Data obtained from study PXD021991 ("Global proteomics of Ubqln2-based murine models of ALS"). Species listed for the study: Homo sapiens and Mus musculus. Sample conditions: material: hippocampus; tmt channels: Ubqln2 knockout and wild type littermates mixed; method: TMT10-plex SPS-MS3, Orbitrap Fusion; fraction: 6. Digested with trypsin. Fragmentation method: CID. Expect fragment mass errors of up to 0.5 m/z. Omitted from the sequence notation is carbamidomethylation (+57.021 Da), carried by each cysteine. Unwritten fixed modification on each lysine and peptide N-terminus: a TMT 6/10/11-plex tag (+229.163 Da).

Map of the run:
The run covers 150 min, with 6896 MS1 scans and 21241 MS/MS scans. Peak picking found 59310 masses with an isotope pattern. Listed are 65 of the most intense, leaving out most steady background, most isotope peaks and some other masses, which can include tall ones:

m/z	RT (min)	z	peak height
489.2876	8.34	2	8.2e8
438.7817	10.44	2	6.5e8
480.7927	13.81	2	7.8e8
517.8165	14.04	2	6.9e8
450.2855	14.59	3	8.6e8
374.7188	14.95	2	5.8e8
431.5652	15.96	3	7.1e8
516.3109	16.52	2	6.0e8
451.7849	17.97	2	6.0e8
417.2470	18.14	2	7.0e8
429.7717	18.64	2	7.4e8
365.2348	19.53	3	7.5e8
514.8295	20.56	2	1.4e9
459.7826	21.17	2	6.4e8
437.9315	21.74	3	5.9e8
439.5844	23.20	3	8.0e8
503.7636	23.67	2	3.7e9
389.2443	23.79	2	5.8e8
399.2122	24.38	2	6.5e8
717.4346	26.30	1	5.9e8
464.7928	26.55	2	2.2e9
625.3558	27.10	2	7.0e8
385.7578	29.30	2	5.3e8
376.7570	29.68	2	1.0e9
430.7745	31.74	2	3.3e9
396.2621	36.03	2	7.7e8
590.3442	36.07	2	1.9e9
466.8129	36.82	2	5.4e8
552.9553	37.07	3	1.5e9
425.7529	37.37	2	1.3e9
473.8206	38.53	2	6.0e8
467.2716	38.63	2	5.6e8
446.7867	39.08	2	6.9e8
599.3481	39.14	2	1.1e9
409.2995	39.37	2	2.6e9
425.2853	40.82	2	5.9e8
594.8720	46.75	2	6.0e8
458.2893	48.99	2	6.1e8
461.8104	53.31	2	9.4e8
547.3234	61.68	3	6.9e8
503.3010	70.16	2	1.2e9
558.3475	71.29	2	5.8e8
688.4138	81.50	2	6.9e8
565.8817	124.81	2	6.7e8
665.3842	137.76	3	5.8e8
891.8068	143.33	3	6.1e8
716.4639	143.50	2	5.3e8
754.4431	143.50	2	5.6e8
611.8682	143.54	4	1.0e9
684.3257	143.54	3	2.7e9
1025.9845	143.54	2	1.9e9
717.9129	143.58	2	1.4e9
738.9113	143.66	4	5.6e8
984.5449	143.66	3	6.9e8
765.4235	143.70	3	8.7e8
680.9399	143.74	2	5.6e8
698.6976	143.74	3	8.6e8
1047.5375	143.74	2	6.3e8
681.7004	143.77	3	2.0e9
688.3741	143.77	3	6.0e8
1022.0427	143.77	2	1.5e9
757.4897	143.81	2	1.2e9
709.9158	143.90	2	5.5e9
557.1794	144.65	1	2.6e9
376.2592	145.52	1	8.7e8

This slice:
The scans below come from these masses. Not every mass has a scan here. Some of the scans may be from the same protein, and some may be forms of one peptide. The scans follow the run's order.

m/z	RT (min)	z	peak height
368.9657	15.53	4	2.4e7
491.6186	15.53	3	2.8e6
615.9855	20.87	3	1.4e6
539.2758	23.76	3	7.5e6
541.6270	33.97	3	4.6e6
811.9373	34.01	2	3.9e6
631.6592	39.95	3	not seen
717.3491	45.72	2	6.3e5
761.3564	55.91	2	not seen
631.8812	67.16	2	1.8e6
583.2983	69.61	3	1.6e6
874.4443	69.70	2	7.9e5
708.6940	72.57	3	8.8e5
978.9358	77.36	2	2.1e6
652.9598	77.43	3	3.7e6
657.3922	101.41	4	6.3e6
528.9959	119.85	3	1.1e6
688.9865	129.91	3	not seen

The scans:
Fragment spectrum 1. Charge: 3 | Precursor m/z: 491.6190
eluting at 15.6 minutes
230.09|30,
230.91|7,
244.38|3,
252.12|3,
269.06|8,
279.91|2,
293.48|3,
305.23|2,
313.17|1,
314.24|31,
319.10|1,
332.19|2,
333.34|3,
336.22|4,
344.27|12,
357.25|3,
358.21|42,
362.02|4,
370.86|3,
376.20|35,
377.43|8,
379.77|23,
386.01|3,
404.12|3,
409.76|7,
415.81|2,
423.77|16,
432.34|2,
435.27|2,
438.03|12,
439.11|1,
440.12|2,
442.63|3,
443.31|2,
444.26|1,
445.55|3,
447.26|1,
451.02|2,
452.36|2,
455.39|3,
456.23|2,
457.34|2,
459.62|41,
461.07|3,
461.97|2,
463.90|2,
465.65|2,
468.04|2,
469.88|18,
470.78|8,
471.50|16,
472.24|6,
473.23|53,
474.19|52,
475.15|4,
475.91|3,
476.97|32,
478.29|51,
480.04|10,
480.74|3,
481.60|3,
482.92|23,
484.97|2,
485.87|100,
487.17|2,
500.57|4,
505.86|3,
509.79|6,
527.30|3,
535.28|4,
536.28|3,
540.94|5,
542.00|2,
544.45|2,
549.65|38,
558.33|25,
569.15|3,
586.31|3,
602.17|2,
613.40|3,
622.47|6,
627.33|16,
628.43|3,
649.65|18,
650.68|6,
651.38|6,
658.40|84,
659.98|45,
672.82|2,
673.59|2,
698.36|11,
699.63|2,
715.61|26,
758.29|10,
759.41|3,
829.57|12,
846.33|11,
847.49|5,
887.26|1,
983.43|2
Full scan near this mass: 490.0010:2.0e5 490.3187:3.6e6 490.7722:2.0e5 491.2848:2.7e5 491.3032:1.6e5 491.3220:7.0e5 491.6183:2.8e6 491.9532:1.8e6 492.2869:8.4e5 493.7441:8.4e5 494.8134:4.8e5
Leading candidate: RTVEMHNK (confidence 99%)
Source protein: Hexokinase-1 (Hk1, P17710)
Fragment annotation:
| m/z | ion |
|---|---|
| 376.20 | y1+ +K |
| 627.33 | y3+ +HN |
| 314.24 | y3++ |
| 758.29 | y4+ +M |
| 379.77 | y4++ |
| 487.17 | b2+ +RT |
| 586.31 | b3+ +V |
| 715.61 | b4+ +E |
| 846.33 | b5+ +M |
| 423.77 | b5++ |
| 549.65 | b7++ +HN |
| 558.33 | a3+ |
| 485.87 | p-H2O+++ |
| 628.43 | y3+ isotope |
| 759.41 | y4+ isotope |
| 847.49 | b5+ isotope |

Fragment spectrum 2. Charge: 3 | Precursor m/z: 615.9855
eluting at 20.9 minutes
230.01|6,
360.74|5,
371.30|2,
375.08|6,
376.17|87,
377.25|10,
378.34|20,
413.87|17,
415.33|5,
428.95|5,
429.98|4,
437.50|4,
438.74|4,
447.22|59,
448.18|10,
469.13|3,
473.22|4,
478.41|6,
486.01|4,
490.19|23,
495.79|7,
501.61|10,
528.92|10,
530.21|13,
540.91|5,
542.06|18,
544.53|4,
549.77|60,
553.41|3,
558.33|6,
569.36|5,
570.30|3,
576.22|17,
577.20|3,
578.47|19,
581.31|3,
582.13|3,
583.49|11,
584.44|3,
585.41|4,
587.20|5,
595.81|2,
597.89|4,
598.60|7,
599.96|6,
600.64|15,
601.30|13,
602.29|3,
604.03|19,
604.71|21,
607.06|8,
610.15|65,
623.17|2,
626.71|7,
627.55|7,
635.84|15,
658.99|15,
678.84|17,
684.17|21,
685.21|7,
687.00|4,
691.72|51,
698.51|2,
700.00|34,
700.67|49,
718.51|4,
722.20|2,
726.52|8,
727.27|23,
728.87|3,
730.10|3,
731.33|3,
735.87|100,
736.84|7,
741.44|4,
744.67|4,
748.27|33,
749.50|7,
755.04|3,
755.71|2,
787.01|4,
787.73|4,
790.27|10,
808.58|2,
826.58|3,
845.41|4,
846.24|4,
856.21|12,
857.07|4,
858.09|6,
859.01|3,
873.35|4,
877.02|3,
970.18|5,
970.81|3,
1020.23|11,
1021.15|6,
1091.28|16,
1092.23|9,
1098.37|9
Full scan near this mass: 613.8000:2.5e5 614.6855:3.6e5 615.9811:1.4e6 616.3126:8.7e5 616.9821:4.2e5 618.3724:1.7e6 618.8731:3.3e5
Leading candidate: PSQAAGDNQGDEAK (confidence 99%)
Source protein: Thyroid hormone receptor-associated protein 3 (Thrap3, Q569Z6)
Fragment annotation:
| m/z | ion |
|---|---|
| 376.17 | y1+ +K |
| 447.22 | y2+ +A |
| 576.22 | y3+ +E |
| 748.27 | y5+ +GD |
| 542.06 | b3+ +PSQ |
| 684.17 | b5+ +AA |
| 741.44 | b6+ +G |
| 856.21 | b7+ +D |
| 1098.37 | b9+ +NQ |
| 549.77 | b9++ |
| 578.47 | b10++ +G |
| 635.84 | b11++ +D |
| 700.67 | b12++ +E |
| 735.87 | b13++ +A |
| 610.15 | p-H2O+++ |
| 377.25 | y1+ isotope |
| 448.18 | y2+ isotope |
| 577.20 | y3+ isotope |
| 685.21 | b5+ isotope |
| 857.07 | b7+ isotope |

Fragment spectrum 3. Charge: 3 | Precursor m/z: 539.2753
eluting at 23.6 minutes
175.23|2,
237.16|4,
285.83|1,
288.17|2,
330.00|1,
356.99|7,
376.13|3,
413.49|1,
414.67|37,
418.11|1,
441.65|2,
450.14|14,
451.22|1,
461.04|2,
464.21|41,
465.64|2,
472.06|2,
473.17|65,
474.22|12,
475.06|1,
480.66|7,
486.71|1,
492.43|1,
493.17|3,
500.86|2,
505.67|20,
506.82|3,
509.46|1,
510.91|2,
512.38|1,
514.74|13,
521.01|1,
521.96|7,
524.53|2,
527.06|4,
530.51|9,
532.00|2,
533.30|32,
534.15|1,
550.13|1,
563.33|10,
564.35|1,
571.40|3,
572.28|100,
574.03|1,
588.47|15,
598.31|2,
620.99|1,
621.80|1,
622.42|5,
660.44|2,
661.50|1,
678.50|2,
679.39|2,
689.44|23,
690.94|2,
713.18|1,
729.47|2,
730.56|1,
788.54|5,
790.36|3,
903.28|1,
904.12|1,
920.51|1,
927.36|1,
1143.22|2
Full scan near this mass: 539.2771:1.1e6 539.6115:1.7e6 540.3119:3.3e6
Leading candidate: ACHDDVTDPK (confidence 99%)
Source protein: Calcium-activated potassium channel subunit alpha-1 (Kcnma1, Q08460)
Fragment annotation:
| m/z | ion |
|---|---|
| 376.13 | y1+ +K |
| 473.17 | y2+ +P |
| 237.16 | y2++ |
| 588.47 | y3+ +D |
| 689.44 | y4+ +T |
| 788.54 | y5+ +V |
| 598.31 | b3+ +ACH |
| 414.67 | b5++ +DD |
| 464.21 | b6++ +V |
| 514.74 | b7++ +T |
| 572.28 | b8++ +D |
| 571.40 | y3-NH3+ |
| 505.67 | b7-H2O++ |
| 563.33 | b8-H2O++ |
| 533.30 | p-H2O+++ |
| 474.22 | y2+ isotope |

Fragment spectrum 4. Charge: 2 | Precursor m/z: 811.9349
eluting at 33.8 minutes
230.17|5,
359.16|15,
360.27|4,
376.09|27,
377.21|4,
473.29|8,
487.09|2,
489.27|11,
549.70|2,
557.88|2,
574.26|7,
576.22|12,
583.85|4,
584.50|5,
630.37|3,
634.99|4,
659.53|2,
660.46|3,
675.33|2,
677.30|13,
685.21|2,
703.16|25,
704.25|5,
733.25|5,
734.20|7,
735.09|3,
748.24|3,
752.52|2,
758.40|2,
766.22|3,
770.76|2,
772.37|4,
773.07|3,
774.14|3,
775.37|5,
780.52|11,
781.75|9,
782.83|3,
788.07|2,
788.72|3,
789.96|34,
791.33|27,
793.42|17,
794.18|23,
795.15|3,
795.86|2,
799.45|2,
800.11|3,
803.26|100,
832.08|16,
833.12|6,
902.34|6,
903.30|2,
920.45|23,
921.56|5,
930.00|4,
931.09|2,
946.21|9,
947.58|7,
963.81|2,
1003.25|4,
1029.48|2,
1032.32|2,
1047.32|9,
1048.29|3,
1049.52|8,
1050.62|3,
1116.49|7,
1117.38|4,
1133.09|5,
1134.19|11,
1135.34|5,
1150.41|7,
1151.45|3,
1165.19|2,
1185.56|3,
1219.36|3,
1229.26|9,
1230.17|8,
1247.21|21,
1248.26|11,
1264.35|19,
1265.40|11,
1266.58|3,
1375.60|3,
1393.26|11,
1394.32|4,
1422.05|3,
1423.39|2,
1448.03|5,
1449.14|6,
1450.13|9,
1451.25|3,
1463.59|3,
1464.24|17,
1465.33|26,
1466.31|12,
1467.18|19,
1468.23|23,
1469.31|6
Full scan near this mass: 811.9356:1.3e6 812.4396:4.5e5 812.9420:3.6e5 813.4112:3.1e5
Leading candidate: ENTEENTSLK (confidence 99%)
Source protein: A-kinase anchor protein SPHKAP (Sphkap, Q6NSW3)
Fragment annotation:
| m/z | ion |
|---|---|
| 376.09 | y1+ +K |
| 489.27 | y2+ +L |
| 576.22 | y3+ +S |
| 677.30 | y4+ +T |
| 791.33 | y5+ +N |
| 920.45 | y6+ +E |
| 1049.52 | y7+ +E |
| 1150.41 | y8+ +T |
| 1264.35 | y9+ +N |
| 473.29 | b2+ +EN |
| 574.26 | b3+ +T |
| 703.16 | b4+ +E |
| 832.08 | b5+ +E |
| 946.21 | b6+ +N |
| 1047.32 | b7+ +T |
| 1134.19 | b8+ +S |
| 1247.21 | b9+ +L |
| 902.34 | y6-H2O+ |
| 1032.32 | y7-NH3+ |
| 685.21 | b4-H2O+ |
| 1229.26 | b9-H2O+ |
| 675.33 | a4+ |
| 359.16 | b1+ or y1-NH3+ |
| 803.26 | p-H2O++ |
| 377.21 | y1+ isotope |
| 704.25 | b4+ isotope |
| 833.12 | b5+ isotope |
| 921.56 | y6+ isotope |
| 1048.29 | b7+ isotope |
| 1050.62 | y7+ isotope |
| 1135.34 | b8+ isotope |
| 1151.45 | y8+ isotope |
| 1230.17 | b9-H2O+ isotope |
| 1248.26 | b9+ isotope |
| 1265.40 | y9+ isotope |

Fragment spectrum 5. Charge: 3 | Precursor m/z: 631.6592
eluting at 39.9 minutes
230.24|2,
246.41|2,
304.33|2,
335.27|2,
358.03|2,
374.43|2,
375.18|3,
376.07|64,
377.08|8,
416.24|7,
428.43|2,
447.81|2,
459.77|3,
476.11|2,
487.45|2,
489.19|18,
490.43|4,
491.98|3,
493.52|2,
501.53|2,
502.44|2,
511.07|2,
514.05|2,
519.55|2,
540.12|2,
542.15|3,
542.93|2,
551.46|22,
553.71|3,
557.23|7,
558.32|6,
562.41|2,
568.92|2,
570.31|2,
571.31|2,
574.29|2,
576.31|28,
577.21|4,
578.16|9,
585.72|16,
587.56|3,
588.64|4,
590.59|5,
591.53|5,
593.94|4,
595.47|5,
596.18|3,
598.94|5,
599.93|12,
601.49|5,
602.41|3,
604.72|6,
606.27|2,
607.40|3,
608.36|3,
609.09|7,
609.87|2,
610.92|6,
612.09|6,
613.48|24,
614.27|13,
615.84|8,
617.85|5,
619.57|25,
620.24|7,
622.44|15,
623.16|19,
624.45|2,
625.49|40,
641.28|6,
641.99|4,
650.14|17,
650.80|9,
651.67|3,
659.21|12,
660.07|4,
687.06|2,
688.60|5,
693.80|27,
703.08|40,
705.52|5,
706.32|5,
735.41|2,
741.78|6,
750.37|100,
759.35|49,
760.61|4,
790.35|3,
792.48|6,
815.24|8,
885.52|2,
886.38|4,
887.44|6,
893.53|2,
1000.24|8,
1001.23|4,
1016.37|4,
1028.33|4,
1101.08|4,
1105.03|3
Leading candidate: NDDGPSGQTSESLK (confidence 99%)
Source protein: SAFB-like transcription modulator (Sltm, Q8CH25)
Fragment annotation:
| m/z | ion |
|---|---|
| 376.07 | y1+ +K |
| 489.19 | y2+ +L |
| 576.31 | y3+ +S |
| 815.24 | b6+ |
| 1000.24 | b8+ +GQ |
| 551.46 | b9++ +T |
| 659.21 | b11++ +SE |
| 703.08 | b12++ +S |
| 759.35 | b13++ +L |
| 585.72 | b10-H2O++ |
| 650.14 | b11-H2O++ |
| 693.80 | b12-H2O++ |
| 750.37 | b13-H2O++ |
| 623.16 | y10-NH3++ or y10-H2O++ |
| 625.49 | p-H2O+++ |
| 377.08 | y1+ isotope |
| 577.21 | y3+ isotope |
| 1001.23 | b8+ isotope |

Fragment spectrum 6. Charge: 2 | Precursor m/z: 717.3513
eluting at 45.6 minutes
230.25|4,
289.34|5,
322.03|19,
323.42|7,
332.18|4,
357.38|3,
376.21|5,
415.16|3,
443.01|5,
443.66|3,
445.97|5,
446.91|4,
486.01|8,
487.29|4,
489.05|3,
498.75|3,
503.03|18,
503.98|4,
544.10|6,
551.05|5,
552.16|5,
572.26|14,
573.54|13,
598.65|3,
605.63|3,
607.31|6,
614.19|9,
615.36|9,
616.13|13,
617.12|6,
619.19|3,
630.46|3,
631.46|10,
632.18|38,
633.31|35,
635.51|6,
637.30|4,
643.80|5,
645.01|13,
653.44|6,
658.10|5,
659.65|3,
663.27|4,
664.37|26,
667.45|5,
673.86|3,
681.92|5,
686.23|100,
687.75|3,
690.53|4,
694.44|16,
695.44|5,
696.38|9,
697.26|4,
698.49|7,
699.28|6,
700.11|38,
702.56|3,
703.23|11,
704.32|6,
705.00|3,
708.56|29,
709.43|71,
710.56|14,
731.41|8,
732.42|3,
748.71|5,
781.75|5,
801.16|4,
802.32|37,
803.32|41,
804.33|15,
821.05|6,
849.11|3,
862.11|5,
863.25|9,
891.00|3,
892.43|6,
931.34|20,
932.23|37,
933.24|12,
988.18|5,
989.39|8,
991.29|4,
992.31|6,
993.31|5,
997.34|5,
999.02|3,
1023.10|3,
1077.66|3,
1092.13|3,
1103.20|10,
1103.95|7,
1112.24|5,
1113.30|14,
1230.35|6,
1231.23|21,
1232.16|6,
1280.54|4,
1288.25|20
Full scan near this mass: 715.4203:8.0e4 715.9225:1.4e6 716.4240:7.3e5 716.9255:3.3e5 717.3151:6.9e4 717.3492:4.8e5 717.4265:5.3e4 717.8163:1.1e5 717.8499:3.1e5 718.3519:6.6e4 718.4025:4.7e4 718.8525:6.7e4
Leading candidate: NVEMVEGNQGQ (confidence 99%)
Source protein: Hexokinase-1 (Hk1, P17710)
Fragment annotation:
| m/z | ion |
|---|---|
| 332.18 | y3+ +QGQ |
| 503.03 | y5+ +GN |
| 632.18 | y6+ +E |
| 991.29 | y9+ +EMV |
| 572.26 | b3+ +NVE |
| 703.23 | b4+ +M |
| 802.32 | b5+ +V |
| 931.34 | b6+ +E |
| 614.19 | y6-H2O+ |
| 686.23 | b4-NH3+ |
| 415.16 | a2+ |
| 708.56 | p-H2O++ |
| 503.98 | y5+ isotope |
| 704.32 | b4+ isotope |

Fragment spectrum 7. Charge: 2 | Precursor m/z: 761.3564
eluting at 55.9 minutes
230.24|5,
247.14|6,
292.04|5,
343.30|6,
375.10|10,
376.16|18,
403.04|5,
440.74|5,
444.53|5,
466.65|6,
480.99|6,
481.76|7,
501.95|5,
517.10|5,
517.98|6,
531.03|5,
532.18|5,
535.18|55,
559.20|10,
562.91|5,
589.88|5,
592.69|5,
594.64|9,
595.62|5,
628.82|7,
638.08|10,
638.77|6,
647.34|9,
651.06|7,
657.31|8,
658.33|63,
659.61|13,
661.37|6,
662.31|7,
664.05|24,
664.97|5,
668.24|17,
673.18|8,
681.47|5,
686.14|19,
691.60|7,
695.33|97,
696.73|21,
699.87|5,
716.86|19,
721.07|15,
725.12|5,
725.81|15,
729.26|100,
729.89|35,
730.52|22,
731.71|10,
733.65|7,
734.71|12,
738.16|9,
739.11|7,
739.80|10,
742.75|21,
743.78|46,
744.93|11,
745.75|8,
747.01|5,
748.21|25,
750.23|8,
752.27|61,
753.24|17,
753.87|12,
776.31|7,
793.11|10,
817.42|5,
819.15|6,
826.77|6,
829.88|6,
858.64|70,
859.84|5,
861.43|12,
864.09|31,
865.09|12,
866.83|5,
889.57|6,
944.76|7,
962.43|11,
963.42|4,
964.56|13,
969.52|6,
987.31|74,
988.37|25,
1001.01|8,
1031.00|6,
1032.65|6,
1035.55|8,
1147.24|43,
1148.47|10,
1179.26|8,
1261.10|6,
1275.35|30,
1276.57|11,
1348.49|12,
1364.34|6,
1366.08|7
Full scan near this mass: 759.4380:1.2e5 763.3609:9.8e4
Leading candidate: LTDVAEECQNN (confidence 99%)
Source protein: 1-phosphatidylinositol 4,5-bisphosphate phosphodiesterase beta-1 (Plcb1, Q9Z1B3)
Fragment annotation:
| m/z | ion |
|---|---|
| 247.14 | y2+ +NN |
| 375.10 | y3+ +Q |
| 535.18 | y4+ +C |
| 664.05 | y5+ +E |
| 793.11 | y6+ +E |
| 864.09 | y7+ +A |
| 1179.26 | y10+ +TDV |
| 559.20 | b3+ +LTD |
| 658.33 | b4+ +V |
| 729.26 | b5+ +A |
| 987.31 | b7+ +EE |
| 1147.24 | b8+ +C |
| 1275.35 | b9+ +Q |
| 517.10 | y4-H2O+ |
| 517.98 | y4-NH3+ |
| 531.03 | a3+ |
| 752.27 | p-H2O++ |
| 664.97 | y5+ isotope |
| 865.09 | y7+ isotope |
| 988.37 | b7+ isotope |

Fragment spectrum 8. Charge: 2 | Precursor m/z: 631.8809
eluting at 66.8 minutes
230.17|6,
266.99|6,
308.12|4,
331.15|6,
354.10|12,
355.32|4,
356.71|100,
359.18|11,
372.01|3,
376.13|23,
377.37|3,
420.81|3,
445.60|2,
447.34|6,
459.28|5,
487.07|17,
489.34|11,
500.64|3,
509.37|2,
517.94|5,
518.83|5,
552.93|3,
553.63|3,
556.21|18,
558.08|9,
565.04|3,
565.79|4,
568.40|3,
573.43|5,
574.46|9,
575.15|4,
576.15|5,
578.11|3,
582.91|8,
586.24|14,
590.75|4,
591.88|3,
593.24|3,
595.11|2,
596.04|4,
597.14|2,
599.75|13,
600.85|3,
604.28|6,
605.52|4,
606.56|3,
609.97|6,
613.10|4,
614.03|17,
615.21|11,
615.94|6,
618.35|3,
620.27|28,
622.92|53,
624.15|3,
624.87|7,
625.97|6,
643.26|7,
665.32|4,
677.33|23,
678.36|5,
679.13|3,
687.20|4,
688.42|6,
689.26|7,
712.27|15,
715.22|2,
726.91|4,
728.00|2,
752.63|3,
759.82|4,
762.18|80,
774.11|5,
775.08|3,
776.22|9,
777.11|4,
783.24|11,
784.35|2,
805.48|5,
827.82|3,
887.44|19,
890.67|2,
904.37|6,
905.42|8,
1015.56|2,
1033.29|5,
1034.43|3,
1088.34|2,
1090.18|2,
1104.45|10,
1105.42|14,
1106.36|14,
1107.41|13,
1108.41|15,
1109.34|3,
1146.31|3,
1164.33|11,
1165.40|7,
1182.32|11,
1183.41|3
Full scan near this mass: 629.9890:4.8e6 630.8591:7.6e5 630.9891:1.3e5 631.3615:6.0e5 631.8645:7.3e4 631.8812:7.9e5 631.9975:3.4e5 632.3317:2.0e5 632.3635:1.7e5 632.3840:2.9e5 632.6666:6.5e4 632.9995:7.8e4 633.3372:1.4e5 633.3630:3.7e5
Leading candidate: EQVGMIK (confidence 98%)
Source protein: Tau-tubulin kinase 1 (Ttbk1, Q6PCN3)
Fragment annotation:
| m/z | ion |
|---|---|
| 376.13 | y1+ +K |
| 489.34 | y2+ +I |
| 620.27 | y3+ +M |
| 677.33 | y4+ +G |
| 904.37 | y6+ +QV |
| 359.18 | b1+ +E |
| 487.07 | b2+ +Q |
| 586.24 | b3+ +V |
| 643.26 | b4+ +G |
| 887.44 | b6+ +MI |
| 331.15 | a1+ |
| 459.28 | a2+ |
| 622.92 | p-H2O++ |
| 678.36 | y4+ isotope |

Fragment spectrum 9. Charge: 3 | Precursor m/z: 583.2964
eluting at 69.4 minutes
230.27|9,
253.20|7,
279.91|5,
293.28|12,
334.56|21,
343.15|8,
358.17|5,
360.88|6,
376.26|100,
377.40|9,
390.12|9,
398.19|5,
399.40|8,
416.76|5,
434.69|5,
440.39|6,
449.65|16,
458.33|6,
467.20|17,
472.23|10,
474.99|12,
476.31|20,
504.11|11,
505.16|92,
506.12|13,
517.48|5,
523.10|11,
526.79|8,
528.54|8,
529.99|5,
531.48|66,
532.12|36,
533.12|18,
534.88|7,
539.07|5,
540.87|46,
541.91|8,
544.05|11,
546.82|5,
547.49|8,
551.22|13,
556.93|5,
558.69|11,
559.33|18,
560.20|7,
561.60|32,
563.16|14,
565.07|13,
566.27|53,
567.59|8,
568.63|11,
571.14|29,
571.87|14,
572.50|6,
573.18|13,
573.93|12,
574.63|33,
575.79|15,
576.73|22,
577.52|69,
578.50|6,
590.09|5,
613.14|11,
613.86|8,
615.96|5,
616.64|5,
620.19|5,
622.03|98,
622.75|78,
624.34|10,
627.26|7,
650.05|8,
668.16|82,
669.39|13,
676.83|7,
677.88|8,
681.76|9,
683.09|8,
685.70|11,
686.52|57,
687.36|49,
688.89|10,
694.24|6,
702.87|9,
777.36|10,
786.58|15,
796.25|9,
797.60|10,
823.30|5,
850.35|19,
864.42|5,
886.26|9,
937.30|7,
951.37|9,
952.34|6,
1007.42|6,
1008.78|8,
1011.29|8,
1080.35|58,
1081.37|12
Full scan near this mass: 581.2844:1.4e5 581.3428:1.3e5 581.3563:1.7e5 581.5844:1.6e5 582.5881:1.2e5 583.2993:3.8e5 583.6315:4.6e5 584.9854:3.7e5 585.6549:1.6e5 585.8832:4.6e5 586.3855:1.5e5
Leading candidate: EAEGSFTEYEK (confidence 99%)
Source protein: Nuclear autoantigenic sperm protein (Nasp, Q99MD9)
Fragment annotation:
| m/z | ion |
|---|---|
| 376.26 | y1+ +K |
| 505.16 | y2+ +E |
| 668.16 | y3+ +Y |
| 399.40 | y4++ +E |
| 449.65 | y5++ +T |
| 523.10 | y6++ +F |
| 559.33 | b3+ +EAE |
| 850.35 | b6+ +GSF |
| 951.37 | b7+ +T |
| 476.31 | b7++ |
| 1080.35 | b8+ +E |
| 540.87 | b8++ |
| 622.03 | b9++ +Y |
| 358.17 | y1-H2O+ |
| 467.20 | b7-H2O++ |
| 686.52 | b10++ or y10-H2O++ |
| 577.52 | p-H2O+++ |
| 377.40 | y1+ isotope |
| 506.12 | y2+ isotope |
| 560.20 | b3+ isotope |
| 952.34 | b7+ isotope |
| 1081.37 | b8+ isotope |

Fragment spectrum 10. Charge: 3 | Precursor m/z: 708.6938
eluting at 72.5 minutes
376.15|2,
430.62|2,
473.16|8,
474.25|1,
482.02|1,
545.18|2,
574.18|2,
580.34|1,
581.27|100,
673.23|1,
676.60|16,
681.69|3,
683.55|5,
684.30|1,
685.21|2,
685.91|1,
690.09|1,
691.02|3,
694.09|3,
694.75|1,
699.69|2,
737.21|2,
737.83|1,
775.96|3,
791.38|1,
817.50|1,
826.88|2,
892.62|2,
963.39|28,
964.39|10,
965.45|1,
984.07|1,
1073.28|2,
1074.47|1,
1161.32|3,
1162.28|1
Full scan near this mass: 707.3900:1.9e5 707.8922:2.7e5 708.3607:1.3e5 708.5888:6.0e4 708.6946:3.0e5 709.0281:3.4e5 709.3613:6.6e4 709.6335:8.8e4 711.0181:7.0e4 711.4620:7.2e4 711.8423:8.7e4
Leading candidate: SREEEWDPEYTPK (confidence 99%)
Source protein: Thyroid hormone receptor-associated protein 3 (Thrap3, Q569Z6)
Fragment annotation:
| m/z | ion |
|---|---|
| 376.15 | y1+ +K |
| 963.39 | y6+ |
| 1161.32 | b7+ |
| 581.27 | b7++ |
| 694.09 | b9++ +PE |
| 775.96 | b10++ +Y |
| 473.16 | y2+ or b2+ |
| 964.39 | y6+ isotope |
| 1162.28 | b7+ isotope |

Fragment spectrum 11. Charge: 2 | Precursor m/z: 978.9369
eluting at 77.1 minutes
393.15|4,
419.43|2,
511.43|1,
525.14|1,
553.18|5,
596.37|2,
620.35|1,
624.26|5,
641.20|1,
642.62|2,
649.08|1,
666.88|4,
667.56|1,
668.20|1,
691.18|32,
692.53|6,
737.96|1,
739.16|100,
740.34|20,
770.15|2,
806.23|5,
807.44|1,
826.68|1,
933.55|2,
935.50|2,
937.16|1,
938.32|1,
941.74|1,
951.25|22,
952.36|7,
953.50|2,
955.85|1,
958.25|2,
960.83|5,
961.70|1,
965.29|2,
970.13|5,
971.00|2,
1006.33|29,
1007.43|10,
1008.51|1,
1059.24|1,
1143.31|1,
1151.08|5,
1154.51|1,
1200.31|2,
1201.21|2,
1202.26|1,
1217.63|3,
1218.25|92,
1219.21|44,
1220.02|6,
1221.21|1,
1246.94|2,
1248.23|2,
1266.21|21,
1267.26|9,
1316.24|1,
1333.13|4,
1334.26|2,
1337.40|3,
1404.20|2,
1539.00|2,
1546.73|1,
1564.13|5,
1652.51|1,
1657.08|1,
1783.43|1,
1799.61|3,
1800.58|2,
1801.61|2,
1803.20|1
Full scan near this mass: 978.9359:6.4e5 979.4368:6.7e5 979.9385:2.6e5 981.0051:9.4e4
Leading candidate: YCADPDAEDASNIMR (confidence 99%)
Source protein: Calcium-activated potassium channel subunit alpha-1 (Kcnma1, Q08460)
Fragment annotation:
| m/z | ion |
|---|---|
| 691.18 | y6+ |
| 806.23 | y7+ +D |
| 935.50 | y8+ +E |
| 1006.33 | y9+ +A |
| 1218.25 | y11+ +PD |
| 393.15 | b1+ +Y |
| 553.18 | b2+ +C |
| 624.26 | b3+ +A |
| 739.16 | b4+ +D |
| 951.25 | b6+ +PD |
| 1266.21 | b9+ +AED |
| 1337.40 | b10+ +A |
| 596.37 | a3+ |
| 740.34 | b4+ isotope |
| 952.36 | b6+ isotope |
| 1007.43 | y9+ isotope |
| 1219.21 | y11+ isotope |
| 1267.26 | b9+ isotope |

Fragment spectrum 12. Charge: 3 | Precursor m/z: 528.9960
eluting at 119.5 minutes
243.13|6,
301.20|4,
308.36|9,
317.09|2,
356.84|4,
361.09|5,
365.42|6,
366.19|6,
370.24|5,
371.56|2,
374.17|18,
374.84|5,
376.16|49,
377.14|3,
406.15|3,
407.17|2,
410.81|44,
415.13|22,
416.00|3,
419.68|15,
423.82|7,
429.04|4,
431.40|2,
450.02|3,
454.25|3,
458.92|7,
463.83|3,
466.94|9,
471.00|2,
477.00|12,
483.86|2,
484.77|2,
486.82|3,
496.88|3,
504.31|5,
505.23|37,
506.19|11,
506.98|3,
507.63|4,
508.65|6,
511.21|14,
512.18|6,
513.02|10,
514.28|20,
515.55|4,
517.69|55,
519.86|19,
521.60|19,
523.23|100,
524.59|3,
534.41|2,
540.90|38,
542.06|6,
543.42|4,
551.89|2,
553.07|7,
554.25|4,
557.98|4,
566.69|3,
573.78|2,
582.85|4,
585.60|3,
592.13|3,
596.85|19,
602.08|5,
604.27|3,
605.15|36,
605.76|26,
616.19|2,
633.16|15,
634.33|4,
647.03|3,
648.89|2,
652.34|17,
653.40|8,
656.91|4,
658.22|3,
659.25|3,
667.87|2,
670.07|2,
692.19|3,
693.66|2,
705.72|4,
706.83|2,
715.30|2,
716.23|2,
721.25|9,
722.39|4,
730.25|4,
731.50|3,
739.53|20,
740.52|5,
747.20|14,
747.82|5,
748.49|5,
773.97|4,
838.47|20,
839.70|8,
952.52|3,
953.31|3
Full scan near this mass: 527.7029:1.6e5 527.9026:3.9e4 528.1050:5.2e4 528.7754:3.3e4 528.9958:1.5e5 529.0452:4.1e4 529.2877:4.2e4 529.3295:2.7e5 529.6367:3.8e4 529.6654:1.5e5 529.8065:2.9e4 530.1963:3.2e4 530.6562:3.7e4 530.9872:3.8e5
Leading candidate: LPLVSVNQEK (confidence 99%)
Source protein: Calcium-activated potassium channel subunit alpha-1 (Kcnma1, Q08460)
Fragment annotation:
| m/z | ion |
|---|---|
| 376.16 | y1+ +K |
| 505.23 | y2+ +E |
| 633.16 | y3+ +Q |
| 747.20 | y4+ +N |
| 374.17 | y4++ |
| 652.34 | b4+ |
| 739.53 | b5+ +S |
| 838.47 | b6+ +V |
| 419.68 | b6++ |
| 952.52 | b7+ +N |
| 477.00 | b7++ |
| 540.90 | b8++ +Q |
| 605.15 | b9++ +E |
| 410.81 | b6-H2O++ |
| 523.23 | p-H2O+++ |
| 377.14 | y1+ isotope |
| 506.19 | y2+ isotope |
| 653.40 | b4+ isotope |
| 740.52 | b5+ isotope |

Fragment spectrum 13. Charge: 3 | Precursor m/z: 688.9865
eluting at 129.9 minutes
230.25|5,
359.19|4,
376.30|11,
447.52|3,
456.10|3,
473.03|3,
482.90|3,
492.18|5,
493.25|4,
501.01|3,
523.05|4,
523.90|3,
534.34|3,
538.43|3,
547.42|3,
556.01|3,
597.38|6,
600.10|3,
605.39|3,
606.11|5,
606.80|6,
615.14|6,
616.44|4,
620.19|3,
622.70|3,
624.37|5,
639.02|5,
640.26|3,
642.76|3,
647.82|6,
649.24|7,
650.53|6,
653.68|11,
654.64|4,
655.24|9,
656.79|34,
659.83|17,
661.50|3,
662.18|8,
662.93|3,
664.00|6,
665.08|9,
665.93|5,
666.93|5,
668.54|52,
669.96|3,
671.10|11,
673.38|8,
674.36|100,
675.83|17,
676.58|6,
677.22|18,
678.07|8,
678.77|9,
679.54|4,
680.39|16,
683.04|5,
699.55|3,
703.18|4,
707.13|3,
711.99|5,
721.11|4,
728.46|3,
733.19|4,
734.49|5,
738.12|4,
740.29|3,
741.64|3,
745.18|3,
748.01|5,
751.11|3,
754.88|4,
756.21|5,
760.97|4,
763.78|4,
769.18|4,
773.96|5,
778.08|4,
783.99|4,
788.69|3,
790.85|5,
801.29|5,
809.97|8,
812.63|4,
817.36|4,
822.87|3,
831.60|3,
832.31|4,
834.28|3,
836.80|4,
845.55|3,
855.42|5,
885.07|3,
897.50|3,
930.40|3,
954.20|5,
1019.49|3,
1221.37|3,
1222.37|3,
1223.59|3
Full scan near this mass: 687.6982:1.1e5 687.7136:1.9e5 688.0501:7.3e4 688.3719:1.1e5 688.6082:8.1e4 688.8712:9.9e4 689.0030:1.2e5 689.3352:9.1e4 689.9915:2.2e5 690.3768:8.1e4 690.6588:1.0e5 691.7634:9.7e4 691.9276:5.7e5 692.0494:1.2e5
Leading candidate: not identified

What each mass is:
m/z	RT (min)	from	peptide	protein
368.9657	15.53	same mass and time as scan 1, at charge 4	RTVEMHNK	Hk1
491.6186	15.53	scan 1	RTVEMHNK	Hk1
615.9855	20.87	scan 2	PSQAAGDNQGDEAK	Thrap3
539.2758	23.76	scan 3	ACHDDVTDPK	Kcnma1
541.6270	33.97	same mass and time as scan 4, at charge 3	ENTEENTSLK	Sphkap
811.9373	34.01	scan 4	ENTEENTSLK	Sphkap
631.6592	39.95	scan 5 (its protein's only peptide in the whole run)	NDDGPSGQTSESLK	Sltm (rests on one peptide)
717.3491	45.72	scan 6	NVEMVEGNQGQ	Hk1
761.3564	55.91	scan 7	LTDVAEECQNN	Plcb1
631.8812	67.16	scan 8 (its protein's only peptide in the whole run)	EQVGMIK	Ttbk1 (rests on one peptide)
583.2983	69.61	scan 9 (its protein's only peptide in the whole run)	EAEGSFTEYEK	Nasp (rests on one peptide)
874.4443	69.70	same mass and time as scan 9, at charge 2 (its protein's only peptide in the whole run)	EAEGSFTEYEK	Nasp (rests on one peptide)
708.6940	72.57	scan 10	SREEEWDPEYTPK	Thrap3
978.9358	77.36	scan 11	YCADPDAEDASNIMR	Kcnma1
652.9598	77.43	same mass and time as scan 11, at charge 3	YCADPDAEDASNIMR	Kcnma1
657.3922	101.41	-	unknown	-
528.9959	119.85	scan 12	LPLVSVNQEK	Kcnma1
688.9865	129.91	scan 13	unknown	-

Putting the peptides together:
- Scans 1 and 6: 2 peptides of Hexokinase-1 (Hk1, P17710). These scans cover residues 607-614 and 748-758 of its 974 residues.
- Scans 2 and 10: 2 peptides of Thyroid hormone receptor-associated protein 3 (Thrap3, Q569Z6). These scans cover residues 189-202 and 860-872 of its 951 residues.
- Scans 3, 11 and 12: 3 peptides of Calcium-activated potassium channel subunit alpha-1 (Kcnma1, Q08460). These scans cover residues 494-508, 683-692 and 957-966 of its 1209 residues.